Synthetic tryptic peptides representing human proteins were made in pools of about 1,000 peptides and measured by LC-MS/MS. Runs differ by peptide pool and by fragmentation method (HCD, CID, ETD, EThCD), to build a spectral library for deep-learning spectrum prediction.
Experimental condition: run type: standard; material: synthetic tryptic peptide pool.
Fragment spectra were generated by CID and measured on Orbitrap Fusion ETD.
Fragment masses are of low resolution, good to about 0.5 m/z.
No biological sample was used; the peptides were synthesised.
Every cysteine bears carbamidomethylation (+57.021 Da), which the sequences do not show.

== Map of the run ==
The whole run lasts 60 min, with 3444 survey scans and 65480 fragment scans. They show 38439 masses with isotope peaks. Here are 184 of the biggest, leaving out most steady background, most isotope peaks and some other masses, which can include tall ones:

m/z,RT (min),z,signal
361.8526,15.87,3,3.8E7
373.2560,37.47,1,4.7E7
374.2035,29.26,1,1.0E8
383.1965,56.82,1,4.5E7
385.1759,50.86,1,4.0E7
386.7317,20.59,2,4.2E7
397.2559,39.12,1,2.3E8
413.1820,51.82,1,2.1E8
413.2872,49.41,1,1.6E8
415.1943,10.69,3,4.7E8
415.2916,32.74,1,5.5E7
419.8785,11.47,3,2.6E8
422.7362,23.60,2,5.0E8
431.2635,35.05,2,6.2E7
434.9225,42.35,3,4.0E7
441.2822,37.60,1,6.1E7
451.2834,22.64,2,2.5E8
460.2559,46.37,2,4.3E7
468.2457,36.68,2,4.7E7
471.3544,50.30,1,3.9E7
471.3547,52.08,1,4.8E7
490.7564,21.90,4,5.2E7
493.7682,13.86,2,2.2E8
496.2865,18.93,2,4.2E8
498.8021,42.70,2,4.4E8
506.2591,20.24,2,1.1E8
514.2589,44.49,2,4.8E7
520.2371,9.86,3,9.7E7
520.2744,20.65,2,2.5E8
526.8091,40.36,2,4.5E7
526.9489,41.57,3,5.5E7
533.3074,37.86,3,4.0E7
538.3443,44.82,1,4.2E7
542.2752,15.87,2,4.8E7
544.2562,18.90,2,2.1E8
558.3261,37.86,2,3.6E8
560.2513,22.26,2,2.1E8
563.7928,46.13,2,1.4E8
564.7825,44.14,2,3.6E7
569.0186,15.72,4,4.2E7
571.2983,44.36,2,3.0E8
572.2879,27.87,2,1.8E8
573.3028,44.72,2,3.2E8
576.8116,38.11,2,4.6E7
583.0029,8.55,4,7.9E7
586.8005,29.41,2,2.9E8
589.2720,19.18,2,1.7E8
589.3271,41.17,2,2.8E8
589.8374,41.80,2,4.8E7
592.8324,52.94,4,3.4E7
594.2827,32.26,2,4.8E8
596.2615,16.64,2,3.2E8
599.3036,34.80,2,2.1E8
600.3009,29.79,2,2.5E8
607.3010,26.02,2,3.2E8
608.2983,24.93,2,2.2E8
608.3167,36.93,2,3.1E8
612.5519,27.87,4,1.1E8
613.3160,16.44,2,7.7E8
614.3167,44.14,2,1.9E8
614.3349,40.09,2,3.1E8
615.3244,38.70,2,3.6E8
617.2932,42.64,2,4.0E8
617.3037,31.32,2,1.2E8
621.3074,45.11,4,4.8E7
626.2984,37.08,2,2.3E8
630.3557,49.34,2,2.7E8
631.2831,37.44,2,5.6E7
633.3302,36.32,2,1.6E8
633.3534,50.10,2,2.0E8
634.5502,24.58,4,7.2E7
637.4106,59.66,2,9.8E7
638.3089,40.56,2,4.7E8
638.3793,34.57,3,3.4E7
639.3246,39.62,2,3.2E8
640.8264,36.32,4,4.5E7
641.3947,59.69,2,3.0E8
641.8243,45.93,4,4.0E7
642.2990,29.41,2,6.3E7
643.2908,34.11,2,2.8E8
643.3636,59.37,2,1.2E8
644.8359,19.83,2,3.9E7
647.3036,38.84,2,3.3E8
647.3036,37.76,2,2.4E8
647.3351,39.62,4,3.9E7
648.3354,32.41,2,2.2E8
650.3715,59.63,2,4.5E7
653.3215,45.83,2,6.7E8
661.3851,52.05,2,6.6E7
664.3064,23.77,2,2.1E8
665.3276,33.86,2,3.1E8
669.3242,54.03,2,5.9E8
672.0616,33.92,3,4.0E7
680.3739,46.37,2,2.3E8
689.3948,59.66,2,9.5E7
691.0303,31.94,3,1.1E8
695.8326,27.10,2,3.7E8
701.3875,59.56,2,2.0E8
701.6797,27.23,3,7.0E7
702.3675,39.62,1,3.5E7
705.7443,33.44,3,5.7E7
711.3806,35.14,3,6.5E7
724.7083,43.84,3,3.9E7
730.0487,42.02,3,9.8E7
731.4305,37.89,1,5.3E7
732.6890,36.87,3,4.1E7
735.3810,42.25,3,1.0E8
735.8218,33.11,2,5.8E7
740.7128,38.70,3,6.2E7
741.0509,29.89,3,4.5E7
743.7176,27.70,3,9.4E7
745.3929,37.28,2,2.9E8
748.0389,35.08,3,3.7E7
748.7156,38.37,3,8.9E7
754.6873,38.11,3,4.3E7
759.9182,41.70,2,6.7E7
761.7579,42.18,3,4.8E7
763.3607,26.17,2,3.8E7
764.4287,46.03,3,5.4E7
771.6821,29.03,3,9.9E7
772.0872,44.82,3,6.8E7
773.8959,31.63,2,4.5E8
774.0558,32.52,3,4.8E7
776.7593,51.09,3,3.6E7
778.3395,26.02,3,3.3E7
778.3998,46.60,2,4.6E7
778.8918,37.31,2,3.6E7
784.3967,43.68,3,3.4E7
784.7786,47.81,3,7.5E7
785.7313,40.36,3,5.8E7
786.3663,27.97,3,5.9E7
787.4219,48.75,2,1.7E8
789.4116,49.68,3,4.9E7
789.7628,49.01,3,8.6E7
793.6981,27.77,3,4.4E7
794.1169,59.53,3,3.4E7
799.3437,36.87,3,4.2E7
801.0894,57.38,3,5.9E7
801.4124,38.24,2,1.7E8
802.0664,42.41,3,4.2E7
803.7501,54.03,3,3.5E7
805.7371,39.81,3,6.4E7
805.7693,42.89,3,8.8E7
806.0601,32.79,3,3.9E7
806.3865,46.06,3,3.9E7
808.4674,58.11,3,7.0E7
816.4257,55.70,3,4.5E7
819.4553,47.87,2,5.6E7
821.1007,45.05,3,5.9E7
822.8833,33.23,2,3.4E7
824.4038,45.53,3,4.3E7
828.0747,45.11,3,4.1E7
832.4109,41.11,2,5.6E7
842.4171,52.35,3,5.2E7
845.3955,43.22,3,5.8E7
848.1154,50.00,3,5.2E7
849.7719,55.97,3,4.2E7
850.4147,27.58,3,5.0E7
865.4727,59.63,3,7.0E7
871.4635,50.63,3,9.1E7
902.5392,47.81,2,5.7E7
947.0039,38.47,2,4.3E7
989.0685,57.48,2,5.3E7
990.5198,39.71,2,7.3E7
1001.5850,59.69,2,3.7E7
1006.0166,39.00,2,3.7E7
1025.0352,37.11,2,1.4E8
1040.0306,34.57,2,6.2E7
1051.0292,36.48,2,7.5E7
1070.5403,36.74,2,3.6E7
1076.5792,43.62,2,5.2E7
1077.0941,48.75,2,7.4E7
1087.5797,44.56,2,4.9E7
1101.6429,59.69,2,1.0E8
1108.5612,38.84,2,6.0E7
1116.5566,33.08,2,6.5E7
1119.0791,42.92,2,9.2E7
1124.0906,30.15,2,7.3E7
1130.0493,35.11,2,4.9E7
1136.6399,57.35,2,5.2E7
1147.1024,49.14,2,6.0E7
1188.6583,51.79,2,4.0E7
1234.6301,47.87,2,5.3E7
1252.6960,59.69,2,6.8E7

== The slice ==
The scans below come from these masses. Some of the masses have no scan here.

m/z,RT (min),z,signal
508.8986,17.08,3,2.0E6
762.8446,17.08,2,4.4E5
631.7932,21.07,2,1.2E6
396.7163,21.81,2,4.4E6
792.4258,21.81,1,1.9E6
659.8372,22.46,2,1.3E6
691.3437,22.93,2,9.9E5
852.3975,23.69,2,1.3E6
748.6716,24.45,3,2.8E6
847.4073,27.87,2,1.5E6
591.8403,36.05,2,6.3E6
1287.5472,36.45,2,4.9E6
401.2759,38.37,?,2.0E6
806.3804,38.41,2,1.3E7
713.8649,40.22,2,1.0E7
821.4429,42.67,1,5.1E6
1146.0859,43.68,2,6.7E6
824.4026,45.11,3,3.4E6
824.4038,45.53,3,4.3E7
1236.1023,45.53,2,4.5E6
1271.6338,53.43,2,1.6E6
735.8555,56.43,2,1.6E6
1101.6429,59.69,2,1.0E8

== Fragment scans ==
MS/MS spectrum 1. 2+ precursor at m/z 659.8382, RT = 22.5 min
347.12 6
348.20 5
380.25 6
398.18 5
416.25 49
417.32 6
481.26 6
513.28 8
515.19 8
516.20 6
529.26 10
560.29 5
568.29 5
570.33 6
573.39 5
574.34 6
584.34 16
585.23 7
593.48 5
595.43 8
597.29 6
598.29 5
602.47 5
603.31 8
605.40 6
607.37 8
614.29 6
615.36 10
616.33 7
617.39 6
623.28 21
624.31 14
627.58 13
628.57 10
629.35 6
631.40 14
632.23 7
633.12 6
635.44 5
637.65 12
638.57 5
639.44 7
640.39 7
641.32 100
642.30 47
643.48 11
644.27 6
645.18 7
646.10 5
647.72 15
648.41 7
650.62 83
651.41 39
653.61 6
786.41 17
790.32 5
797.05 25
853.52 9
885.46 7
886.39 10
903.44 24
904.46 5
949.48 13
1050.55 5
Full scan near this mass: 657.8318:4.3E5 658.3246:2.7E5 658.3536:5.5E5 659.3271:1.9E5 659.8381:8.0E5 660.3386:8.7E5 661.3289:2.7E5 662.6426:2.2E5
Peak assignments: 416.25 (y4); 529.26 (y5); 786.41 (y7); 949.48 (y8); 1050.55 (y9); 790.32 (b7); 903.44 (b8); 398.18 (y4-H2O); 639.44 (y6-H2O); 640.39 (y6-NH3); 515.19 (b5-H2O); 645.18 (b6-NH3); 885.46 (b8-H2O); 886.39 (b8-NH3); 650.62 (p-H2O^2); 417.32 (y4 M+1); 904.46 (b8 M+1)
Peptide matches: {"PGNTYEQIPATK": "90%"}

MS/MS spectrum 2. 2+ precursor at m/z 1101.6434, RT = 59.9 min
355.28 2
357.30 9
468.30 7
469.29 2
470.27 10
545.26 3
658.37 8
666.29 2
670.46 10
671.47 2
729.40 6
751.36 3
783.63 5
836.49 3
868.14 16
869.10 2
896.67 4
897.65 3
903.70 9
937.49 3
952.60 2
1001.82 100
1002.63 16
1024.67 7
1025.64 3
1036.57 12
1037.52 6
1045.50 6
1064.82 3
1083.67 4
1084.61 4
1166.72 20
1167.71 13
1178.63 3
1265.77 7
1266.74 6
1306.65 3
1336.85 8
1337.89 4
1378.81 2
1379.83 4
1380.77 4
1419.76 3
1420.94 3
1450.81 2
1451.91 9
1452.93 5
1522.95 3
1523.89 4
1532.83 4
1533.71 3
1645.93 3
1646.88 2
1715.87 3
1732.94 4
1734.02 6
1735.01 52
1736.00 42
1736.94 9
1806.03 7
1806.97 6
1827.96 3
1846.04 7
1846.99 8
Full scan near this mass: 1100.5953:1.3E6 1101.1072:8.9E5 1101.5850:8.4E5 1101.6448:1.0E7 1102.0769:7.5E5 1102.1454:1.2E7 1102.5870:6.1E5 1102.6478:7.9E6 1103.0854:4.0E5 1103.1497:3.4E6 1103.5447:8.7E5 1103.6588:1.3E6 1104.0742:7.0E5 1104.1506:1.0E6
Peak assignments: 357.30 (y3); 470.27 (y4); 670.46 (y6); 783.63 (y7); 896.67 (y8); 1024.67 (y9); 1166.72 (y11); 1265.77 (y12); 1336.85 (y13); 1451.91 (y14); 1522.95 (y15); 1735.01 (y17); 868.14 (y17^2); 1806.03 (y18); 903.70 (y18^2); 1001.82 (y20^2); 468.30 (b5); 751.36 (b8); 937.49 (b10); 1036.57 (b11); 1178.63 (b13); 1306.65 (b14); 1419.76 (b15); 1532.83 (b16); 1732.94 (b18); 1846.04 (b19); 1715.87 (b18-NH3); 1827.96 (b19-H2O); 469.29 (b5 M+1); 671.47 (y6 M+1); 897.65 (y8 M+1); 1025.64 (y9 M+1); 1037.52 (b11 M+1); 1167.71 (y11 M+1); 1266.74 (y12 M+1); 1337.89 (y13 M+1); 1420.94 (b15 M+1); 1452.93 (y14 M+1); 1533.71 (b16 M+1); 1736.00 (y17 M+1); 1806.97 (y18 M+1); 1846.99 (b19 M+1)
Peptide matches: {"ISPVAPDADAVAAQILSLLPLK": "99%"}

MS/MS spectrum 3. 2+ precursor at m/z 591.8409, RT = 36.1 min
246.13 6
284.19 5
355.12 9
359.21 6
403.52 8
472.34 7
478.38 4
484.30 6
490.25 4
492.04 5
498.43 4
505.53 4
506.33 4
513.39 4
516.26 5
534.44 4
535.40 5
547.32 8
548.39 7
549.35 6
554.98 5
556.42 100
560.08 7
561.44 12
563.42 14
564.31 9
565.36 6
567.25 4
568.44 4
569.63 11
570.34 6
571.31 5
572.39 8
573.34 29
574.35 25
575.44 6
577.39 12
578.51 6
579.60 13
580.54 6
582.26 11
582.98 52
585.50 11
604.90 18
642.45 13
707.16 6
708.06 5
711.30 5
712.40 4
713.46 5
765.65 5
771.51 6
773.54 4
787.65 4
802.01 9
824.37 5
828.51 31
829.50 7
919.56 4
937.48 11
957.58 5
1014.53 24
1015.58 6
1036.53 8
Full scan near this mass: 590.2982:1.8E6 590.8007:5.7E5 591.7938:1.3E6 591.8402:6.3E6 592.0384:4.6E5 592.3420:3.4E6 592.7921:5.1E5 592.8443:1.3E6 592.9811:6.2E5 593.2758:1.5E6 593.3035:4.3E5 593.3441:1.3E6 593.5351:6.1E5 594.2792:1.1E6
Peak assignments: 246.13 (y2); 359.21 (y3); 472.34 (y4); 585.50 (y5); 642.45 (y6); 771.51 (y7); 828.51 (y8); 957.58 (y9); 1014.53 (y10); 556.42 (y11^2); 355.12 (b4); 711.30 (b8); 824.37 (b9); 937.48 (b10); 1036.53 (b11); 568.44 (y5-NH3); 919.56 (b10-H2O); 582.98 (p-H2O^2); 829.50 (y8 M+1); 1015.58 (y10 M+1)
Peptide matches: {"APGEGEGLLIVK": "99%"}

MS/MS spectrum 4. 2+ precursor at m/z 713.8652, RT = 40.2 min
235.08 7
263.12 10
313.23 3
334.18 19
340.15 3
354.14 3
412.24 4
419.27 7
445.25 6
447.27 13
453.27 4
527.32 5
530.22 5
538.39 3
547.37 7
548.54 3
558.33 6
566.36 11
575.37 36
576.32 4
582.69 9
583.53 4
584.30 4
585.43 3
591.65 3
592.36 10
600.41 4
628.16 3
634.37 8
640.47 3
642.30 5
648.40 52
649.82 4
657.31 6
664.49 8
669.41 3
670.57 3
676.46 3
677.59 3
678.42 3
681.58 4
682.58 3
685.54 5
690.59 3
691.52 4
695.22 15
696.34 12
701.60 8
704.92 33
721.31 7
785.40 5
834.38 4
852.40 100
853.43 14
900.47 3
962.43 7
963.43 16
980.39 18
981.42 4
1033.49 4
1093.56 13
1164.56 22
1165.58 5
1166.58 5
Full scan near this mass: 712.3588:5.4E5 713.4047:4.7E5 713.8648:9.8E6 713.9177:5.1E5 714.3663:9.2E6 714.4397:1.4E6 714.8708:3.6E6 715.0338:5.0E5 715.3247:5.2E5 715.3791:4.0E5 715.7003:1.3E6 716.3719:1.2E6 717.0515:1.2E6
Peak assignments: 527.32 (y4); 642.30 (y5); 852.40 (y7); 980.39 (y8); 1093.56 (y9); 1164.56 (y10); 582.69 (y10^2); 664.49 (y11^2); 263.12 (b2); 334.18 (b3); 447.27 (b4); 575.37 (b5); 785.40 (b7); 900.47 (b8); 1166.58 (b10); 648.40 (b11^2); 834.38 (y7-H2O); 962.43 (y8-H2O); 963.43 (y8-NH3); 558.33 (b5-NH3); 235.08 (a2); 419.27 (a4); 704.92 (p-H2O^2); 576.32 (b5 M+1); 853.43 (y7 M+1); 981.42 (y8 M+1); 1165.58 (y10 M+1)
Peptide matches: {"VYALQPLDHEEL": "99%"}

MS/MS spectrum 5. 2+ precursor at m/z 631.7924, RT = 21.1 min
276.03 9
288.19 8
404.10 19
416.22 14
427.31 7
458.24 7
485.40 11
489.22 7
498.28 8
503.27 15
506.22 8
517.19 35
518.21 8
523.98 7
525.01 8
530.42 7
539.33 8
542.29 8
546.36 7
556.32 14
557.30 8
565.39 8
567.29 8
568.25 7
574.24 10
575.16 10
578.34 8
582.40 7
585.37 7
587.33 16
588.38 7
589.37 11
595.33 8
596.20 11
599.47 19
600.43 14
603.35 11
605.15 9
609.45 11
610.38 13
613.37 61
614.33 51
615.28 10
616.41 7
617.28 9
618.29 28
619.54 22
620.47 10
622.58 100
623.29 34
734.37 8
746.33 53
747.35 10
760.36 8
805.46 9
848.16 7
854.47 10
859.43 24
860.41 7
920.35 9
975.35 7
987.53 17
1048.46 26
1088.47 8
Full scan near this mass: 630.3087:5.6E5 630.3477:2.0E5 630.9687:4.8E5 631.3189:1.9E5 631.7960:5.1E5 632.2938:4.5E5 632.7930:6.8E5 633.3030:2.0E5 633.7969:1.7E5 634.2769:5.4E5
Peak assignments: 288.19 (y2); 416.22 (y3); 503.27 (y4); 618.29 (y5); 746.33 (y6); 859.43 (y7); 987.53 (y8); 574.24 (y9^2); 276.03 (b2); 404.10 (b3); 517.19 (b4); 760.36 (b6); 975.35 (b8); 1088.47 (b9); 489.22 (a4); 617.28 (a5); 622.58 (p-H2O^2); 518.21 (b4 M+1); 747.35 (y6 M+1); 860.41 (y7 M+1)
Peptide matches: {"DCQIQDSQLR": "99%"}

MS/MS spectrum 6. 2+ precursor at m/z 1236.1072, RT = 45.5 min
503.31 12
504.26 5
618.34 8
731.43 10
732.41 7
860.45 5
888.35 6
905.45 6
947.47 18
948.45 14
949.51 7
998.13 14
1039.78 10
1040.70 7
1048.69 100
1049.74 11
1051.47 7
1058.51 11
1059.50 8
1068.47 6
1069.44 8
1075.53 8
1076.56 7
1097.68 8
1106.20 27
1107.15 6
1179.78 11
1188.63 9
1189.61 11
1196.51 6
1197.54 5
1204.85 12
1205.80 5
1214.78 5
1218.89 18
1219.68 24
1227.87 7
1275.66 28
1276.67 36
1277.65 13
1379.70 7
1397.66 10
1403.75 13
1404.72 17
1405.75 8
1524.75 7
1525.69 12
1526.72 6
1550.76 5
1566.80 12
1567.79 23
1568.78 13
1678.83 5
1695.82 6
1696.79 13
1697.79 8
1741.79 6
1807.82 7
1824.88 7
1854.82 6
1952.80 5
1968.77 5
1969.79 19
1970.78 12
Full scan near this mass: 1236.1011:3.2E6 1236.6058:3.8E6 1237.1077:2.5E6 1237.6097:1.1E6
Peak assignments: 503.31 (y4); 618.34 (y5); 731.43 (y6); 860.45 (y7); 947.47 (y8); 1075.53 (y9); 1188.63 (y10); 1275.66 (y11); 1403.75 (y12); 1566.80 (y13); 1695.82 (y14); 905.45 (b8); 1068.47 (b9); 1196.51 (b10); 1524.75 (b13); 1058.51 (y9-NH3); 1678.83 (y14-NH3); 888.35 (b8-NH3); 1051.47 (b9-NH3); 1379.70 (b12-NH3); 504.26 (y4 M+1); 1059.50 (y9-NH3 M+1); 1197.54 (b10 M+1)
Peptide matches: {"NFDTGLQEYKSLQSELDEINK": "99%"}

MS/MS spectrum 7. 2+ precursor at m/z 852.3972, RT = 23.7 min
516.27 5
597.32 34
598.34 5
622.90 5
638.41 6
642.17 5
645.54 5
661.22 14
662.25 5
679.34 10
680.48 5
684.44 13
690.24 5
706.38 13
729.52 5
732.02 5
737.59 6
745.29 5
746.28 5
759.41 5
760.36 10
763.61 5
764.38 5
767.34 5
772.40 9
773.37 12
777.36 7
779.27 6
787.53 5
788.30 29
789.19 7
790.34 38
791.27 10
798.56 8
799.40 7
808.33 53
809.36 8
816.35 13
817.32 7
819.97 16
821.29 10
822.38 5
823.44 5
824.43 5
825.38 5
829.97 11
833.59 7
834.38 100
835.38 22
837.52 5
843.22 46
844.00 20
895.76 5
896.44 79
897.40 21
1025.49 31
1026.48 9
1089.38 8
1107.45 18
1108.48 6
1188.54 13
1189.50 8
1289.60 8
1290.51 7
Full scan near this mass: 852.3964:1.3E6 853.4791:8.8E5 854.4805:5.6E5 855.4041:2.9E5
Peak assignments: 597.32 (y5); 684.44 (y6); 896.44 (y8); 1025.49 (y9); 1188.54 (y10); 1289.60 (y11); 773.37 (y13^2); 516.27 (b5); 679.34 (b6); 808.33 (b7); 1107.45 (b10); 661.22 (b6-H2O); 790.34 (b7-H2O); 1089.38 (b10-H2O); 843.22 (p-H2O^2); 598.34 (y5 M+1); 680.48 (b6 M+1); 809.36 (b7 M+1); 897.40 (y8 M+1); 1026.48 (y9 M+1); 1108.48 (b10 M+1); 1189.50 (y10 M+1); 1290.51 (y11 M+1)
Peptide matches: {"GTQQTYEPDSPPEVR": "99%"}

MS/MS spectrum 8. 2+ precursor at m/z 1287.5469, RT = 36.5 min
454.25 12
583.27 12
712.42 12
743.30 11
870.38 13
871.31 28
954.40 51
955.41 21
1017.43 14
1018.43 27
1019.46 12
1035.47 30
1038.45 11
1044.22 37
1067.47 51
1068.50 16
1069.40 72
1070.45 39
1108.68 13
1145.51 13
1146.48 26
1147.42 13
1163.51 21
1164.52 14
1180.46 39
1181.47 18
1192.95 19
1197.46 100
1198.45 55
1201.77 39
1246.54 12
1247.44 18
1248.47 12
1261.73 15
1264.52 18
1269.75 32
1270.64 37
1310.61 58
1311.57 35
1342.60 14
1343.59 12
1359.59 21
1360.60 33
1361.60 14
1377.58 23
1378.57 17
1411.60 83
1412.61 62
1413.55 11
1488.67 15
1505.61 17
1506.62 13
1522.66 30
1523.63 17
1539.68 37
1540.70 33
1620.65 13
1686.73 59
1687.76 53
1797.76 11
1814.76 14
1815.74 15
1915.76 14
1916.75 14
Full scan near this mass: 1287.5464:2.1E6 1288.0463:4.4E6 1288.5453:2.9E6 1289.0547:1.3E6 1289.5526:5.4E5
Peak assignments: 454.25 (y3); 583.27 (y4); 712.42 (y5); 954.40 (y7); 1069.40 (y8); 1197.46 (y9); 1310.61 (y10); 1411.60 (y11); 1539.68 (y12); 1686.73 (y13); 1814.76 (y14); 1915.76 (y15); 1044.22 (y17^2); 1108.68 (y18^2); 1201.77 (y19^2); 1035.47 (b9); 1163.51 (b10); 1264.52 (b11); 1377.58 (b12); 1505.61 (b13); 1620.65 (b14); 1180.46 (y9-NH3); 1522.66 (y12-NH3); 1797.76 (y14-NH3); 743.30 (b7-NH3); 870.38 (b8-H2O); 871.31 (b8-NH3); 1017.43 (b9-H2O); 1018.43 (b9-NH3); 1145.51 (b10-H2O); 1146.48 (b10-NH3); 1246.54 (b11-H2O); 1247.44 (b11-NH3); 1359.59 (b12-H2O); 1360.60 (b12-NH3); 1488.67 (b13-NH3); 955.41 (y7 M+1); 1019.46 (b9-NH3 M+1); 1070.45 (y8 M+1); 1147.42 (b10-NH3 M+1); 1164.52 (b10 M+1); 1181.47 (y9-NH3 M+1); 1198.45 (y9 M+1); 1248.47 (b11-NH3 M+1); 1311.57 (y10 M+1); 1361.60 (b12-NH3 M+1); 1378.57 (b12 M+1); 1412.61 (y11 M+1); 1506.62 (b13 M+1); 1523.63 (y12-NH3 M+1); 1540.70 (y12 M+1); 1687.76 (y13 M+1); 1815.74 (y14 M+1); 1916.75 (y15 M+1)
Peptide matches: {"GDWEGNTQFQTLQDNQEECFK": "99%"}

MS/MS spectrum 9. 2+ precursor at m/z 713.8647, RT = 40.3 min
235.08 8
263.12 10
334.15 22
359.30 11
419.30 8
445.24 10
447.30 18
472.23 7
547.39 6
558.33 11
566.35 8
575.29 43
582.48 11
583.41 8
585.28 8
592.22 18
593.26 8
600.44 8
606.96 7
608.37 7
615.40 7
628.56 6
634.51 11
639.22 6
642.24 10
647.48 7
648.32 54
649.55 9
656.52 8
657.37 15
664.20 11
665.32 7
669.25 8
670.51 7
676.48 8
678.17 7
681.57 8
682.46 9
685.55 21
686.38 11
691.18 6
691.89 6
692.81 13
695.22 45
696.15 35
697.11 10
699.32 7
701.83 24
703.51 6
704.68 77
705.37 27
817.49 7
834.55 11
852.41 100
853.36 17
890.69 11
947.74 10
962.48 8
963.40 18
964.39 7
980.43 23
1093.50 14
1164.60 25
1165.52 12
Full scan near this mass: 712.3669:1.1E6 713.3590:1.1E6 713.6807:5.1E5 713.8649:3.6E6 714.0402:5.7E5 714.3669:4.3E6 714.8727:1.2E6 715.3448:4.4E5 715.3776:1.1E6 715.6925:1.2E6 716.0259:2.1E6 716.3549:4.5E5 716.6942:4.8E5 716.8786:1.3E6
The same precursor as scan 4 and at about the same time. Recurring here: that scan's b4, b5, b11^2, y5, y7, y8, y9 and y10.
Peak assignments: 642.24 (y5); 852.41 (y7); 980.43 (y8); 1093.50 (y9); 1164.60 (y10); 263.12 (b2); 334.15 (b3); 447.30 (b4); 575.29 (b5); 648.32 (b11^2); 962.48 (y8-H2O); 963.40 (y8-NH3); 558.33 (b5-NH3); 235.08 (a2); 419.30 (a4); 704.68 (p-H2O^2); 853.36 (y7 M+1); 964.39 (y8-NH3 M+1); 1165.52 (y10 M+1)
Peptide matches: {"VYALQPLDHEEL": "99%"}

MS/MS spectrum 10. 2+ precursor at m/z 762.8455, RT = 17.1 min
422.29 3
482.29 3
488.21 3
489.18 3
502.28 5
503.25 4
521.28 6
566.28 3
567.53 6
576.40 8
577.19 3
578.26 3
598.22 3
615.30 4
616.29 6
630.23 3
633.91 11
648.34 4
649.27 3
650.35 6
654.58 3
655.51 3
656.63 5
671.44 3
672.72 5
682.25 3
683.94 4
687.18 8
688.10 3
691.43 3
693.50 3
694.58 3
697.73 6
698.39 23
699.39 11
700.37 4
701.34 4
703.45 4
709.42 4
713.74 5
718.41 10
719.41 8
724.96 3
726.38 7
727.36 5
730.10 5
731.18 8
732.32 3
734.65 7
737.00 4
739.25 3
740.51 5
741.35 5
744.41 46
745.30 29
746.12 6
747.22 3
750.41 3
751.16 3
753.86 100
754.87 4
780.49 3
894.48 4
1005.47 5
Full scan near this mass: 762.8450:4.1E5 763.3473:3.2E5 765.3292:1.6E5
Peak assignments: 422.29 (y3); 521.28 (y4); 780.49 (y7); 894.48 (y8); 633.91 (y11^2); 698.39 (y12^2); 753.86 (p-H2O^2)
Peptide matches: {"EEDEQNSGDVFKK": "99%"}

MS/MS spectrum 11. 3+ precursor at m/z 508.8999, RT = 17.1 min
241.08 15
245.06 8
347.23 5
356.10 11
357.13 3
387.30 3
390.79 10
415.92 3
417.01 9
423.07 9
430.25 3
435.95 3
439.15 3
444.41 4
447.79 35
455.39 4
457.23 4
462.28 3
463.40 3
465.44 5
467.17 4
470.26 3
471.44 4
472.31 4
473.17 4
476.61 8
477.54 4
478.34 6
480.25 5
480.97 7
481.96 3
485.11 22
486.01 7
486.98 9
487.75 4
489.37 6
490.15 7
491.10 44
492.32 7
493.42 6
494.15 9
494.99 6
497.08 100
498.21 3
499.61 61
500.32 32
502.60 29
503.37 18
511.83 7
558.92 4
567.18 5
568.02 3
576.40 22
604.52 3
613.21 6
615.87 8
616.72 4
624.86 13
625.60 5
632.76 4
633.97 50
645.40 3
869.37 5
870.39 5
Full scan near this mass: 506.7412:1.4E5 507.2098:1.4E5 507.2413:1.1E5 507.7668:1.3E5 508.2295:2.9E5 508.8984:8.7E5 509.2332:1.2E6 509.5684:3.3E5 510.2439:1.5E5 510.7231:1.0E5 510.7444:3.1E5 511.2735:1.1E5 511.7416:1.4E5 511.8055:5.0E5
Peak assignments: 347.23 (y6^2); 390.79 (y7^2); 447.79 (y8^2); 511.83 (y9^2); 576.40 (y10^2); 633.97 (y11^2); 423.07 (y11^3); 502.60 (b9^2); 624.86 (y11-H2O^2); 241.08 (b2-H2O); 356.10 (b3-H2O); 485.11 (b4-H2O); 613.21 (b5-H2O); 417.01 (b7^2 or y11-H2O^3); 357.13 (b3-H2O M+1); 486.01 (b4-H2O M+1)
Peptide matches: {"EEDEQNSGDVFKK": "99%"}

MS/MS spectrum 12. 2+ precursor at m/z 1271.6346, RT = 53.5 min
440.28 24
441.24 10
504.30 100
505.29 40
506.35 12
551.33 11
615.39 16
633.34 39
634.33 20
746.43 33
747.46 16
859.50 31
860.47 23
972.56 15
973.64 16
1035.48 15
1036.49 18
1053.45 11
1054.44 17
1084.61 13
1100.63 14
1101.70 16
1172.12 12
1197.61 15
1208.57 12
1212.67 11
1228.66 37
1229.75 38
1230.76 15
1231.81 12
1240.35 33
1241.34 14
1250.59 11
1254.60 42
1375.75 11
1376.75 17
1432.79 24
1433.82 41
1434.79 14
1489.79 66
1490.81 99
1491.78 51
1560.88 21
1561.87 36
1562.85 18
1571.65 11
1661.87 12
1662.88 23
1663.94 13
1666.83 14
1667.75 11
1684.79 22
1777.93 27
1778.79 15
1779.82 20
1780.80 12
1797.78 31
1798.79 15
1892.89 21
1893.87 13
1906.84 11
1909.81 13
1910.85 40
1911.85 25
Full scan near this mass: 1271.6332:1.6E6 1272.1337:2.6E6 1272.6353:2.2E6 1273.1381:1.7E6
Peak assignments: 504.30 (y4); 633.34 (y5); 746.43 (y6); 859.50 (y7); 972.56 (y8); 1100.63 (y9); 1228.66 (y10); 1375.75 (y11); 1432.79 (y12); 1489.79 (y13); 1560.88 (y14); 1661.87 (y15); 1053.45 (b9); 1909.81 (b17); 615.39 (y5-H2O); 1035.48 (b9-H2O); 1666.83 (b15-NH3); 1779.82 (b16-NH3); 1892.89 (b17-NH3); 505.29 (y4 M+1); 634.33 (y5 M+1); 747.46 (y6 M+1); 1667.75 (b15-NH3 M+1); 1780.80 (b16-NH3 M+1); 1893.87 (b17-NH3 M+1)
Peptide matches: {"LSYCLEDTAGGFQQLLLEPM(+15.99)LK": "99%"}

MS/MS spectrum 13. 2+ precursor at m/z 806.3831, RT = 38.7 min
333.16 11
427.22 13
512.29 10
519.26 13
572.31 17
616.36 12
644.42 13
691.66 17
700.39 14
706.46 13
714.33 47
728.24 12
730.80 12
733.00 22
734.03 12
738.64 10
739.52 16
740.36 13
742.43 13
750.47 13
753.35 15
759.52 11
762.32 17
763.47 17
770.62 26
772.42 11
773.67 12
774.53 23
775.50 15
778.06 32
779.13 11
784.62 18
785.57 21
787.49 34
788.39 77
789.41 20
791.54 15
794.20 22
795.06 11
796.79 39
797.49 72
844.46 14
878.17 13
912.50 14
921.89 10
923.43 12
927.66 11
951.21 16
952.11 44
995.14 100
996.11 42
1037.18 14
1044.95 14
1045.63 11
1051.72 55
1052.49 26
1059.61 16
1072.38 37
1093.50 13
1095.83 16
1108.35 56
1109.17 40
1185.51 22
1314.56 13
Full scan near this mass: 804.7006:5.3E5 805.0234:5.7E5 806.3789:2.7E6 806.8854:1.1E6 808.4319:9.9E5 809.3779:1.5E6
Peak assignments: 333.16 (y3); 519.26 (y5); 1072.38 (y9); 1185.51 (y10); 1314.56 (y11); 714.33 (y12^2); 427.22 (b4); 700.39 (b6); 1093.50 (b9); 512.29 (a5); 912.50 (y8 or b8-H2O)
Peptide matches: {"AILELCDDYSVADK": "99%"}

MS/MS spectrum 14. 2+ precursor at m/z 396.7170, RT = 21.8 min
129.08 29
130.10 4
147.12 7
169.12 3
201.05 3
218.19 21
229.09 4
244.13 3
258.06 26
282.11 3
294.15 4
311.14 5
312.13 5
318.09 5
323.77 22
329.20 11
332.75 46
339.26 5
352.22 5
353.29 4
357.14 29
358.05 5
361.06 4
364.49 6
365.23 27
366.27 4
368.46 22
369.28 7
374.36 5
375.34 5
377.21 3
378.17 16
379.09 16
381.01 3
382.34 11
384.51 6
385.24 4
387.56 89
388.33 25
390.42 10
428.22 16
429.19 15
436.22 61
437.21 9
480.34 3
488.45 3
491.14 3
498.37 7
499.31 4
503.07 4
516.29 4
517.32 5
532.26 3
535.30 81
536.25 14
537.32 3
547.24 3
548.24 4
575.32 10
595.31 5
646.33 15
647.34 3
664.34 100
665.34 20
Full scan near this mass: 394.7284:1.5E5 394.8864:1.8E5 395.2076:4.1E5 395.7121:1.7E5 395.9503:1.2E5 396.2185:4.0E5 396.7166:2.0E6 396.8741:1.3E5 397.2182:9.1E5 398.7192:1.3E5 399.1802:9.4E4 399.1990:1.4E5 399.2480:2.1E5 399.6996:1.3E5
Peak assignments: 147.12 (y1); 218.19 (y2); 365.23 (y3); 436.22 (y4); 535.30 (y5); 664.34 (y6); 332.75 (y6^2); 368.46 (y7^2); 129.08 (b2); 258.06 (b3); 357.14 (b4); 428.22 (b5); 575.32 (b6); 646.33 (b7); 517.32 (y5-H2O); 339.26 (b4-H2O); 329.20 (a4); 387.56 (p-H2O^2); 358.05 (b4 M+1); 366.27 (y3 M+1); 437.21 (y4 M+1); 536.25 (y5 M+1); 665.34 (y6 M+1)
Peptide matches: {"GAEVAFAK": "99%"}

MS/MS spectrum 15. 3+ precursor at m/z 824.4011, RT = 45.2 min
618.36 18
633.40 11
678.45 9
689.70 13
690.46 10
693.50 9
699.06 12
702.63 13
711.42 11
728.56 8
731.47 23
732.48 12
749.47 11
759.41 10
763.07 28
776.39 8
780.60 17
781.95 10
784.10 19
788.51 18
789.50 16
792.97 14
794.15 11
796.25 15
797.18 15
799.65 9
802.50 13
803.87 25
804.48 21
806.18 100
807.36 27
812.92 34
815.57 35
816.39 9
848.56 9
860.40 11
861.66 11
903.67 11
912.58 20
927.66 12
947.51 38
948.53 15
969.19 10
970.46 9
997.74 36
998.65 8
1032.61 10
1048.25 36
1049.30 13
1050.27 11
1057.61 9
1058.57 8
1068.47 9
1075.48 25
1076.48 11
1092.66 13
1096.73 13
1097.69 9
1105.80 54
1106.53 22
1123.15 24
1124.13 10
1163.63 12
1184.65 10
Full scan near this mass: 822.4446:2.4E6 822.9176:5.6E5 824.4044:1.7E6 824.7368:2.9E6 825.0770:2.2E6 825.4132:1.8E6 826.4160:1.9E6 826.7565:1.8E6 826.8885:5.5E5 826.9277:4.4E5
Same neutral mass as scan 6, at another charge and at about the same time. Recurring here: that scan's b9, y5, y6, y7, y8 and y9.
Peak assignments: 618.36 (y5); 731.47 (y6); 860.40 (y7); 947.51 (y8); 1075.48 (y9); 702.63 (y12^2); 784.10 (y13^2); 848.56 (y14^2); 912.58 (y15^2); 969.19 (y16^2); 997.74 (y17^2); 1048.25 (y18^2); 1105.80 (y19^2); 776.39 (b7); 1068.47 (b9); 763.07 (b13^2); 806.18 (b14^2); 927.66 (b16^2); 732.48 (y6 M+1); 948.53 (y8 M+1); 1076.48 (y9 M+1)
Peptide matches: {"NFDTGLQEYKSLQSELDEINK": "99%"}

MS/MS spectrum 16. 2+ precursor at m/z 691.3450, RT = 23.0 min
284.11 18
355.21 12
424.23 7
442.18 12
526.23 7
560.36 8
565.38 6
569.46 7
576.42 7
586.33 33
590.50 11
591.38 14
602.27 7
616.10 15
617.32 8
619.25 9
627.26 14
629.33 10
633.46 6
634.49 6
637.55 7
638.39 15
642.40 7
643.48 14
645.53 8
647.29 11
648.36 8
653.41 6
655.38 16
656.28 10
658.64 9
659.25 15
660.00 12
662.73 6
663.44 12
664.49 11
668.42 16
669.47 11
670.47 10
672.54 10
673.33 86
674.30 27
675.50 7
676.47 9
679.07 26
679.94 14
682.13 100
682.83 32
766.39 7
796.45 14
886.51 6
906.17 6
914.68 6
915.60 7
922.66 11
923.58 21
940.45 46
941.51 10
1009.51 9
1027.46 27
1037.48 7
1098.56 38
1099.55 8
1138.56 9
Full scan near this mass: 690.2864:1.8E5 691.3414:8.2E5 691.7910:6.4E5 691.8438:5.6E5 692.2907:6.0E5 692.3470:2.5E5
Peak assignments: 586.33 (y6); 940.45 (y9); 1027.46 (y10); 1098.56 (y11); 284.11 (b2); 355.21 (b3); 442.18 (b4); 668.42 (b6); 796.45 (b7); 1037.48 (b10); 424.23 (b4-H2O); 1009.51 (y10-H2O or a10); 682.13 (p-H2O^2); 941.51 (y9 M+1); 1099.55 (y11 M+1)
Peptide matches: {"PWASPEQPGSPTK": "90%"}

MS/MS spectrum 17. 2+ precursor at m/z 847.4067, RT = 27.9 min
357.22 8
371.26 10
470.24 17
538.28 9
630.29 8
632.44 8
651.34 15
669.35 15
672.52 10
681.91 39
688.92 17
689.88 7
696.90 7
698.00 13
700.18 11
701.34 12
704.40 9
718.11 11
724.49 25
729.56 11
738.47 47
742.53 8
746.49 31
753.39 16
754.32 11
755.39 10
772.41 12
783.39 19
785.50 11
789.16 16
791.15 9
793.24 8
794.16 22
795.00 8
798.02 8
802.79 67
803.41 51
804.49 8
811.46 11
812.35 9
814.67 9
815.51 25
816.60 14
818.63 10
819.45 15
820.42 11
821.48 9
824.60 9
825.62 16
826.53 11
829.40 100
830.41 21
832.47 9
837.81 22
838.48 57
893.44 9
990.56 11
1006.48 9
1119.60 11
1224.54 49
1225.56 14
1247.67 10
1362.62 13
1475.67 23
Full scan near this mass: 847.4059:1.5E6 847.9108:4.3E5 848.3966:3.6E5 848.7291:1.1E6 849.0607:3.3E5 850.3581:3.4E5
Peak assignments: 832.47 (y7); 1224.54 (y11); 698.00 (y13^2); 371.26 (b4); 470.24 (b5); 1119.60 (b11); 1247.67 (b12); 1362.62 (b13); 681.91 (b13^2); 1475.67 (b14); 738.47 (b14^2); 746.49 (y14-H2O^2); 704.40 (b7 or y6); 802.79 (b15^2 or y15-H2O^2); 990.56 (b10 or y9); 838.48 (p-H2O^2); 1225.56 (y11 M+1)
Peptide matches: {"AIDAVPHGTQEQDIEA": "99%"}

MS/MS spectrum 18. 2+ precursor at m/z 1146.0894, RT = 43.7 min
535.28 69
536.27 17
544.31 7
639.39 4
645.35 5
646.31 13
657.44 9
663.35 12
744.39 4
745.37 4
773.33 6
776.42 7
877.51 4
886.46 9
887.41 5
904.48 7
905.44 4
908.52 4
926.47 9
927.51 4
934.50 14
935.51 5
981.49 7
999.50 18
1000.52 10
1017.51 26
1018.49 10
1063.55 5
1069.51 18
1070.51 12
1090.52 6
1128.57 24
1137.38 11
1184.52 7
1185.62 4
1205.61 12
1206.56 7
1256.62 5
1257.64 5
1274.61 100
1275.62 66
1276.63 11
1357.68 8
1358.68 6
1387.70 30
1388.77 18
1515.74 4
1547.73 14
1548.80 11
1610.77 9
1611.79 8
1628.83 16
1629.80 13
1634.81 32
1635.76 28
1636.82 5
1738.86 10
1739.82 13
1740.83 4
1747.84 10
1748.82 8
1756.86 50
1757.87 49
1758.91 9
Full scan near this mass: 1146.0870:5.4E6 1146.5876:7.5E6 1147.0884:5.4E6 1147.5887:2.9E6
Peak assignments: 535.28 (y4); 663.35 (y5); 776.42 (y6); 877.51 (y7); 934.50 (y8); 1063.55 (y9); 1274.61 (y11); 1387.70 (y12); 1547.73 (y13); 1634.81 (y14); 1747.84 (y15); 544.31 (b5); 657.44 (b6); 744.39 (b7); 904.48 (b8); 1017.51 (b9); 1357.68 (b12); 1515.74 (b14); 1628.83 (b15); 1756.86 (b16); 645.35 (y5-H2O); 646.31 (y5-NH3); 1256.62 (y11-H2O); 639.39 (b6-H2O); 886.46 (b8-H2O); 999.50 (b9-H2O); 1610.77 (b15-H2O); 1738.86 (b16-H2O); 1739.82 (b16-NH3); 1137.38 (p-H2O^2); 536.27 (y4 M+1); 905.44 (b8 M+1); 935.51 (y8 M+1); 1000.52 (b9-H2O M+1); 1018.49 (b9 M+1); 1275.62 (y11 M+1); 1358.68 (b12 M+1); 1388.77 (y12 M+1); 1548.80 (y13 M+1); 1629.80 (b15 M+1); 1635.76 (y14 M+1); 1740.83 (b16-NH3 M+1); 1748.82 (y15 M+1); 1757.87 (b16 M+1)
Peptide matches: {"DTTIIISCLPNEGTLQPYQK": "99%"}

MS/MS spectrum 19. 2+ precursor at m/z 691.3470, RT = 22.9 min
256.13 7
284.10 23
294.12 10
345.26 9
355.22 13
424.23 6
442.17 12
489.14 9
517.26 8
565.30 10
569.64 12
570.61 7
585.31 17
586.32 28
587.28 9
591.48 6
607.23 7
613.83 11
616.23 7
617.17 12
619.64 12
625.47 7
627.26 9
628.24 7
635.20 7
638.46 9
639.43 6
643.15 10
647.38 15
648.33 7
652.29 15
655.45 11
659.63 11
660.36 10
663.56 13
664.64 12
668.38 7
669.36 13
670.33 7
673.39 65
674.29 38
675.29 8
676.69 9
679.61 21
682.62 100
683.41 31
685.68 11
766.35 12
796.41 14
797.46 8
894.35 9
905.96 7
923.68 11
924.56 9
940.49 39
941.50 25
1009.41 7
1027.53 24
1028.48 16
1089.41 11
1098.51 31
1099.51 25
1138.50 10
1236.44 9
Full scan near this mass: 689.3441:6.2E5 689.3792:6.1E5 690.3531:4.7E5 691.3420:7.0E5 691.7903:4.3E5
Same precursor as scan 16 and at about the same time. Shared peaks include that scan's b3, b4, b6, b7, y6, y9, y10 and y11.
Peak assignments: 345.26 (y3); 489.14 (y5); 586.32 (y6); 940.49 (y9); 1027.53 (y10); 1098.51 (y11); 284.10 (b2); 355.22 (b3); 442.17 (b4); 668.38 (b6); 796.41 (b7); 424.23 (b4-H2O); 256.13 (a2); 682.62 (p-H2O^2); 587.28 (y6 M+1); 797.46 (b7 M+1); 941.50 (y9 M+1); 1028.48 (y10 M+1); 1099.51 (y11 M+1)
Peptide matches: {"PWASPEQPGSPTK": "90%"}

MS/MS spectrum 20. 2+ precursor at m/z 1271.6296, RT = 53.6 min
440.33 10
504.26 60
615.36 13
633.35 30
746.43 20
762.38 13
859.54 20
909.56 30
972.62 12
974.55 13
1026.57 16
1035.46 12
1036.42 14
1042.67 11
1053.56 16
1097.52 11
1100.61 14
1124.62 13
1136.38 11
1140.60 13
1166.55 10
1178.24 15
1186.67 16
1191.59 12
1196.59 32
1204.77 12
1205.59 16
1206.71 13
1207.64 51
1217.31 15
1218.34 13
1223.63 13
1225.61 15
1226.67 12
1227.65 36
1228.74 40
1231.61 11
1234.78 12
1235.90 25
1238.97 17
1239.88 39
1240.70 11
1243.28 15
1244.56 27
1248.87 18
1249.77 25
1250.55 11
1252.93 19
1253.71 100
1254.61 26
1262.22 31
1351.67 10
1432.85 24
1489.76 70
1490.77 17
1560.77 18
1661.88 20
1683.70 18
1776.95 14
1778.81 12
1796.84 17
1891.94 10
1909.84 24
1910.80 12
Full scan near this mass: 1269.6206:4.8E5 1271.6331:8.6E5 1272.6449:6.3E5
The same precursor as scan 12 and at about the same time. The peaks in common include that scan's y7, y8, y9, y10, y12, y13, y14 and y15.
Peak assignments: 504.26 (y4); 633.35 (y5); 746.43 (y6); 859.54 (y7); 972.62 (y8); 1100.61 (y9); 1228.74 (y10); 1432.85 (y12); 1489.76 (y13); 1560.77 (y14); 1661.88 (y15); 1776.95 (y16); 1053.56 (b9); 1683.70 (b15); 1796.84 (b16); 1909.84 (b17); 615.36 (y5-H2O); 1035.46 (b9-H2O); 1778.81 (b16-H2O); 1891.94 (b17-H2O); 1262.22 (p-H2O^2); 1490.77 (y13 M+1); 1910.80 (b17 M+1)
Peptide matches: {"LSYCLEDTAGGFQQLLLEPM(+15.99)LK": "99%"}

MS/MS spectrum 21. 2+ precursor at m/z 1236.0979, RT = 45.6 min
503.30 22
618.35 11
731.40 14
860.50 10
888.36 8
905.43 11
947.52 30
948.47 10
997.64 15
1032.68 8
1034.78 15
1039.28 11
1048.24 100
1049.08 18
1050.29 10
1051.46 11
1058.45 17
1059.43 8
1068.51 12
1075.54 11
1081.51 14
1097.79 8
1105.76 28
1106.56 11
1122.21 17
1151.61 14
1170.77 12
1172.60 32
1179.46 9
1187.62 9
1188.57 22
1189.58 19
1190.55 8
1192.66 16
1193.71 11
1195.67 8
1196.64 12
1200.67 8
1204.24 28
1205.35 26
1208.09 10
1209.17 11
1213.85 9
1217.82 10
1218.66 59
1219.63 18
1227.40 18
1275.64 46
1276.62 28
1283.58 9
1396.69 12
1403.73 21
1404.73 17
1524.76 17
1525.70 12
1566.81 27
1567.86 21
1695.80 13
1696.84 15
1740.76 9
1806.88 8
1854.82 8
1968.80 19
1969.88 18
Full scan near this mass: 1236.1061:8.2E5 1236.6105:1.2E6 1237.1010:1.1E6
The same neutral mass as scan 15, in a different charge state and at about the same time. The peaks in common include scan 15's y5, y6, y7, y8, y9, y17^2, y18^2 and y19^2.
Peak assignments: 503.30 (y4); 618.35 (y5); 731.40 (y6); 860.50 (y7); 947.52 (y8); 1075.54 (y9); 1188.57 (y10); 1275.64 (y11); 1403.73 (y12); 1566.81 (y13); 1695.80 (y14); 997.64 (y17^2); 1048.24 (y18^2); 1105.76 (y19^2); 905.43 (b8); 1068.51 (b9); 1196.64 (b10); 1283.58 (b11); 1396.69 (b12); 1524.76 (b13); 1740.76 (b15); 1968.80 (b17); 1058.45 (y9-NH3); 1806.88 (y15-NH3); 888.36 (b8-NH3); 1051.46 (b9-NH3); 1179.46 (b10-NH3 or y20^2); 948.47 (y8 M+1); 1059.43 (y9-NH3 M+1); 1189.58 (y10 M+1); 1276.62 (y11 M+1); 1404.73 (y12 M+1); 1525.70 (b13 M+1); 1567.86 (y13 M+1); 1696.84 (y14 M+1); 1969.88 (b17 M+1)
Peptide matches: {"NFDTGLQEYKSLQSELDEINK": "99%"}

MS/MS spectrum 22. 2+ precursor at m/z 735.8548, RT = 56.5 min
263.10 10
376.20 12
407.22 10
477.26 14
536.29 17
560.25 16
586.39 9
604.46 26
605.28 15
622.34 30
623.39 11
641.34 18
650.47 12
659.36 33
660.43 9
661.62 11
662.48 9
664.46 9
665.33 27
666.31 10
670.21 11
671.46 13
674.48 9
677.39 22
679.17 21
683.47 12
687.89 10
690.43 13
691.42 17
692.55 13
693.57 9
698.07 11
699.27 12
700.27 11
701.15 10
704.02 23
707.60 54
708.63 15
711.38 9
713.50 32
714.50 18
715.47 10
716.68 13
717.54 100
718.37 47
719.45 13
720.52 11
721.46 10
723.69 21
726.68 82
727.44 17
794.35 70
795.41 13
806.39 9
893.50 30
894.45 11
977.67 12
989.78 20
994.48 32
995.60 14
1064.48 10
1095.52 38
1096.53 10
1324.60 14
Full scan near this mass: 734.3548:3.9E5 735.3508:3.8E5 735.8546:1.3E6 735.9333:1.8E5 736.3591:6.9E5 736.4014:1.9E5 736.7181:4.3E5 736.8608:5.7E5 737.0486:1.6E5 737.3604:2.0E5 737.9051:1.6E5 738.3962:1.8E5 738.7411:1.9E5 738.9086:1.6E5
Peak assignments: 407.22 (y3); 536.29 (y4); 665.33 (y5); 794.35 (y6); 893.50 (y7); 994.48 (y8); 1095.52 (y9); 263.10 (b2); 376.20 (b3); 477.26 (b4); 677.39 (b6); 806.39 (b7); 1064.48 (b9); 1324.60 (b11); 560.25 (b5-H2O); 659.36 (b6-H2O); 726.68 (p-H2O^2); 660.43 (b6-H2O M+1); 666.31 (y5 M+1); 795.41 (y6 M+1); 894.45 (y7 M+1); 995.60 (y8 M+1); 1096.53 (y9 M+1)
Peptide matches: {"DFLTTVEEELM(+15.99)K": "99%"}

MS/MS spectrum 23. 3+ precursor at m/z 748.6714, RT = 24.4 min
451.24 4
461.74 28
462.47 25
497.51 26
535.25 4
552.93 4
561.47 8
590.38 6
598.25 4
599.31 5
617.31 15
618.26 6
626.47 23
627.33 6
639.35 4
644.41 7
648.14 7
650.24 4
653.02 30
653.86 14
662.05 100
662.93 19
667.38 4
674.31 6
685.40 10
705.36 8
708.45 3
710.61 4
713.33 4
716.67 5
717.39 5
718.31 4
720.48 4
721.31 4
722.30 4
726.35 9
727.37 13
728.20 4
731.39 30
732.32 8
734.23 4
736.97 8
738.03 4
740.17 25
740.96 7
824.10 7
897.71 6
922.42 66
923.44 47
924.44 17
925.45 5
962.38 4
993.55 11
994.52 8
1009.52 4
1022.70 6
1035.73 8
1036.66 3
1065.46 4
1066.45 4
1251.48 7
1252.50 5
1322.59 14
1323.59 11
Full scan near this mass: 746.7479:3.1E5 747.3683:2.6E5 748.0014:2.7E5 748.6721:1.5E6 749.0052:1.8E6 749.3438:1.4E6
Peak assignments: 922.42 (y8); 461.74 (y8^2); 993.55 (y9); 497.51 (y9^2); 561.47 (y10^2); 1251.48 (b10); 1322.59 (b11); 662.05 (b11^2); 1035.73 (b18^2); 653.02 (b11-H2O^2); 626.47 (y4 or b10^2); 923.44 (y8 M+1); 1252.50 (b10 M+1); 1323.59 (b11 M+1)
Peptide matches: {"YREACQEGEQAGAPAWQHR": "90%"}

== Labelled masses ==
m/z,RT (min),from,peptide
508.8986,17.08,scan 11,EEDEQNSGDVFKK
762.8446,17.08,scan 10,EEDEQNSGDVFKK
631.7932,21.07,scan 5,DCQIQDSQLR
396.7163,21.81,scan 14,GAEVAFAK
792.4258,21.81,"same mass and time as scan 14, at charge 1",GAEVAFAK
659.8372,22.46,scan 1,PGNTYEQIPATK
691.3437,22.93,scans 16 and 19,PWASPEQPGSPTK
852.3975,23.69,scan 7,GTQQTYEPDSPPEVR
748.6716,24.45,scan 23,YREACQEGEQAGAPAWQHR
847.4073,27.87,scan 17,AIDAVPHGTQEQDIEA
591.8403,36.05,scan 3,APGEGEGLLIVK
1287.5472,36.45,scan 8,GDWEGNTQFQTLQDNQEECFK
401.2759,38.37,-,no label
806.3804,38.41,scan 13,AILELCDDYSVADK
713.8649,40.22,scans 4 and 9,VYALQPLDHEEL
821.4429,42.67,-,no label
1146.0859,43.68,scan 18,DTTIIISCLPNEGTLQPYQK
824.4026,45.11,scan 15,NFDTGLQEYKSLQSELDEINK
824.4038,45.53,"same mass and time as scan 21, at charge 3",NFDTGLQEYKSLQSELDEINK
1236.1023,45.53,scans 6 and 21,NFDTGLQEYKSLQSELDEINK
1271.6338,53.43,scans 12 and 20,LSYCLEDTAGGFQQLLLEPM(+15.99)LK
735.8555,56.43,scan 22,DFLTTVEEELM(+15.99)K
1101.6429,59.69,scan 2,ISPVAPDADAVAAQILSLLPLK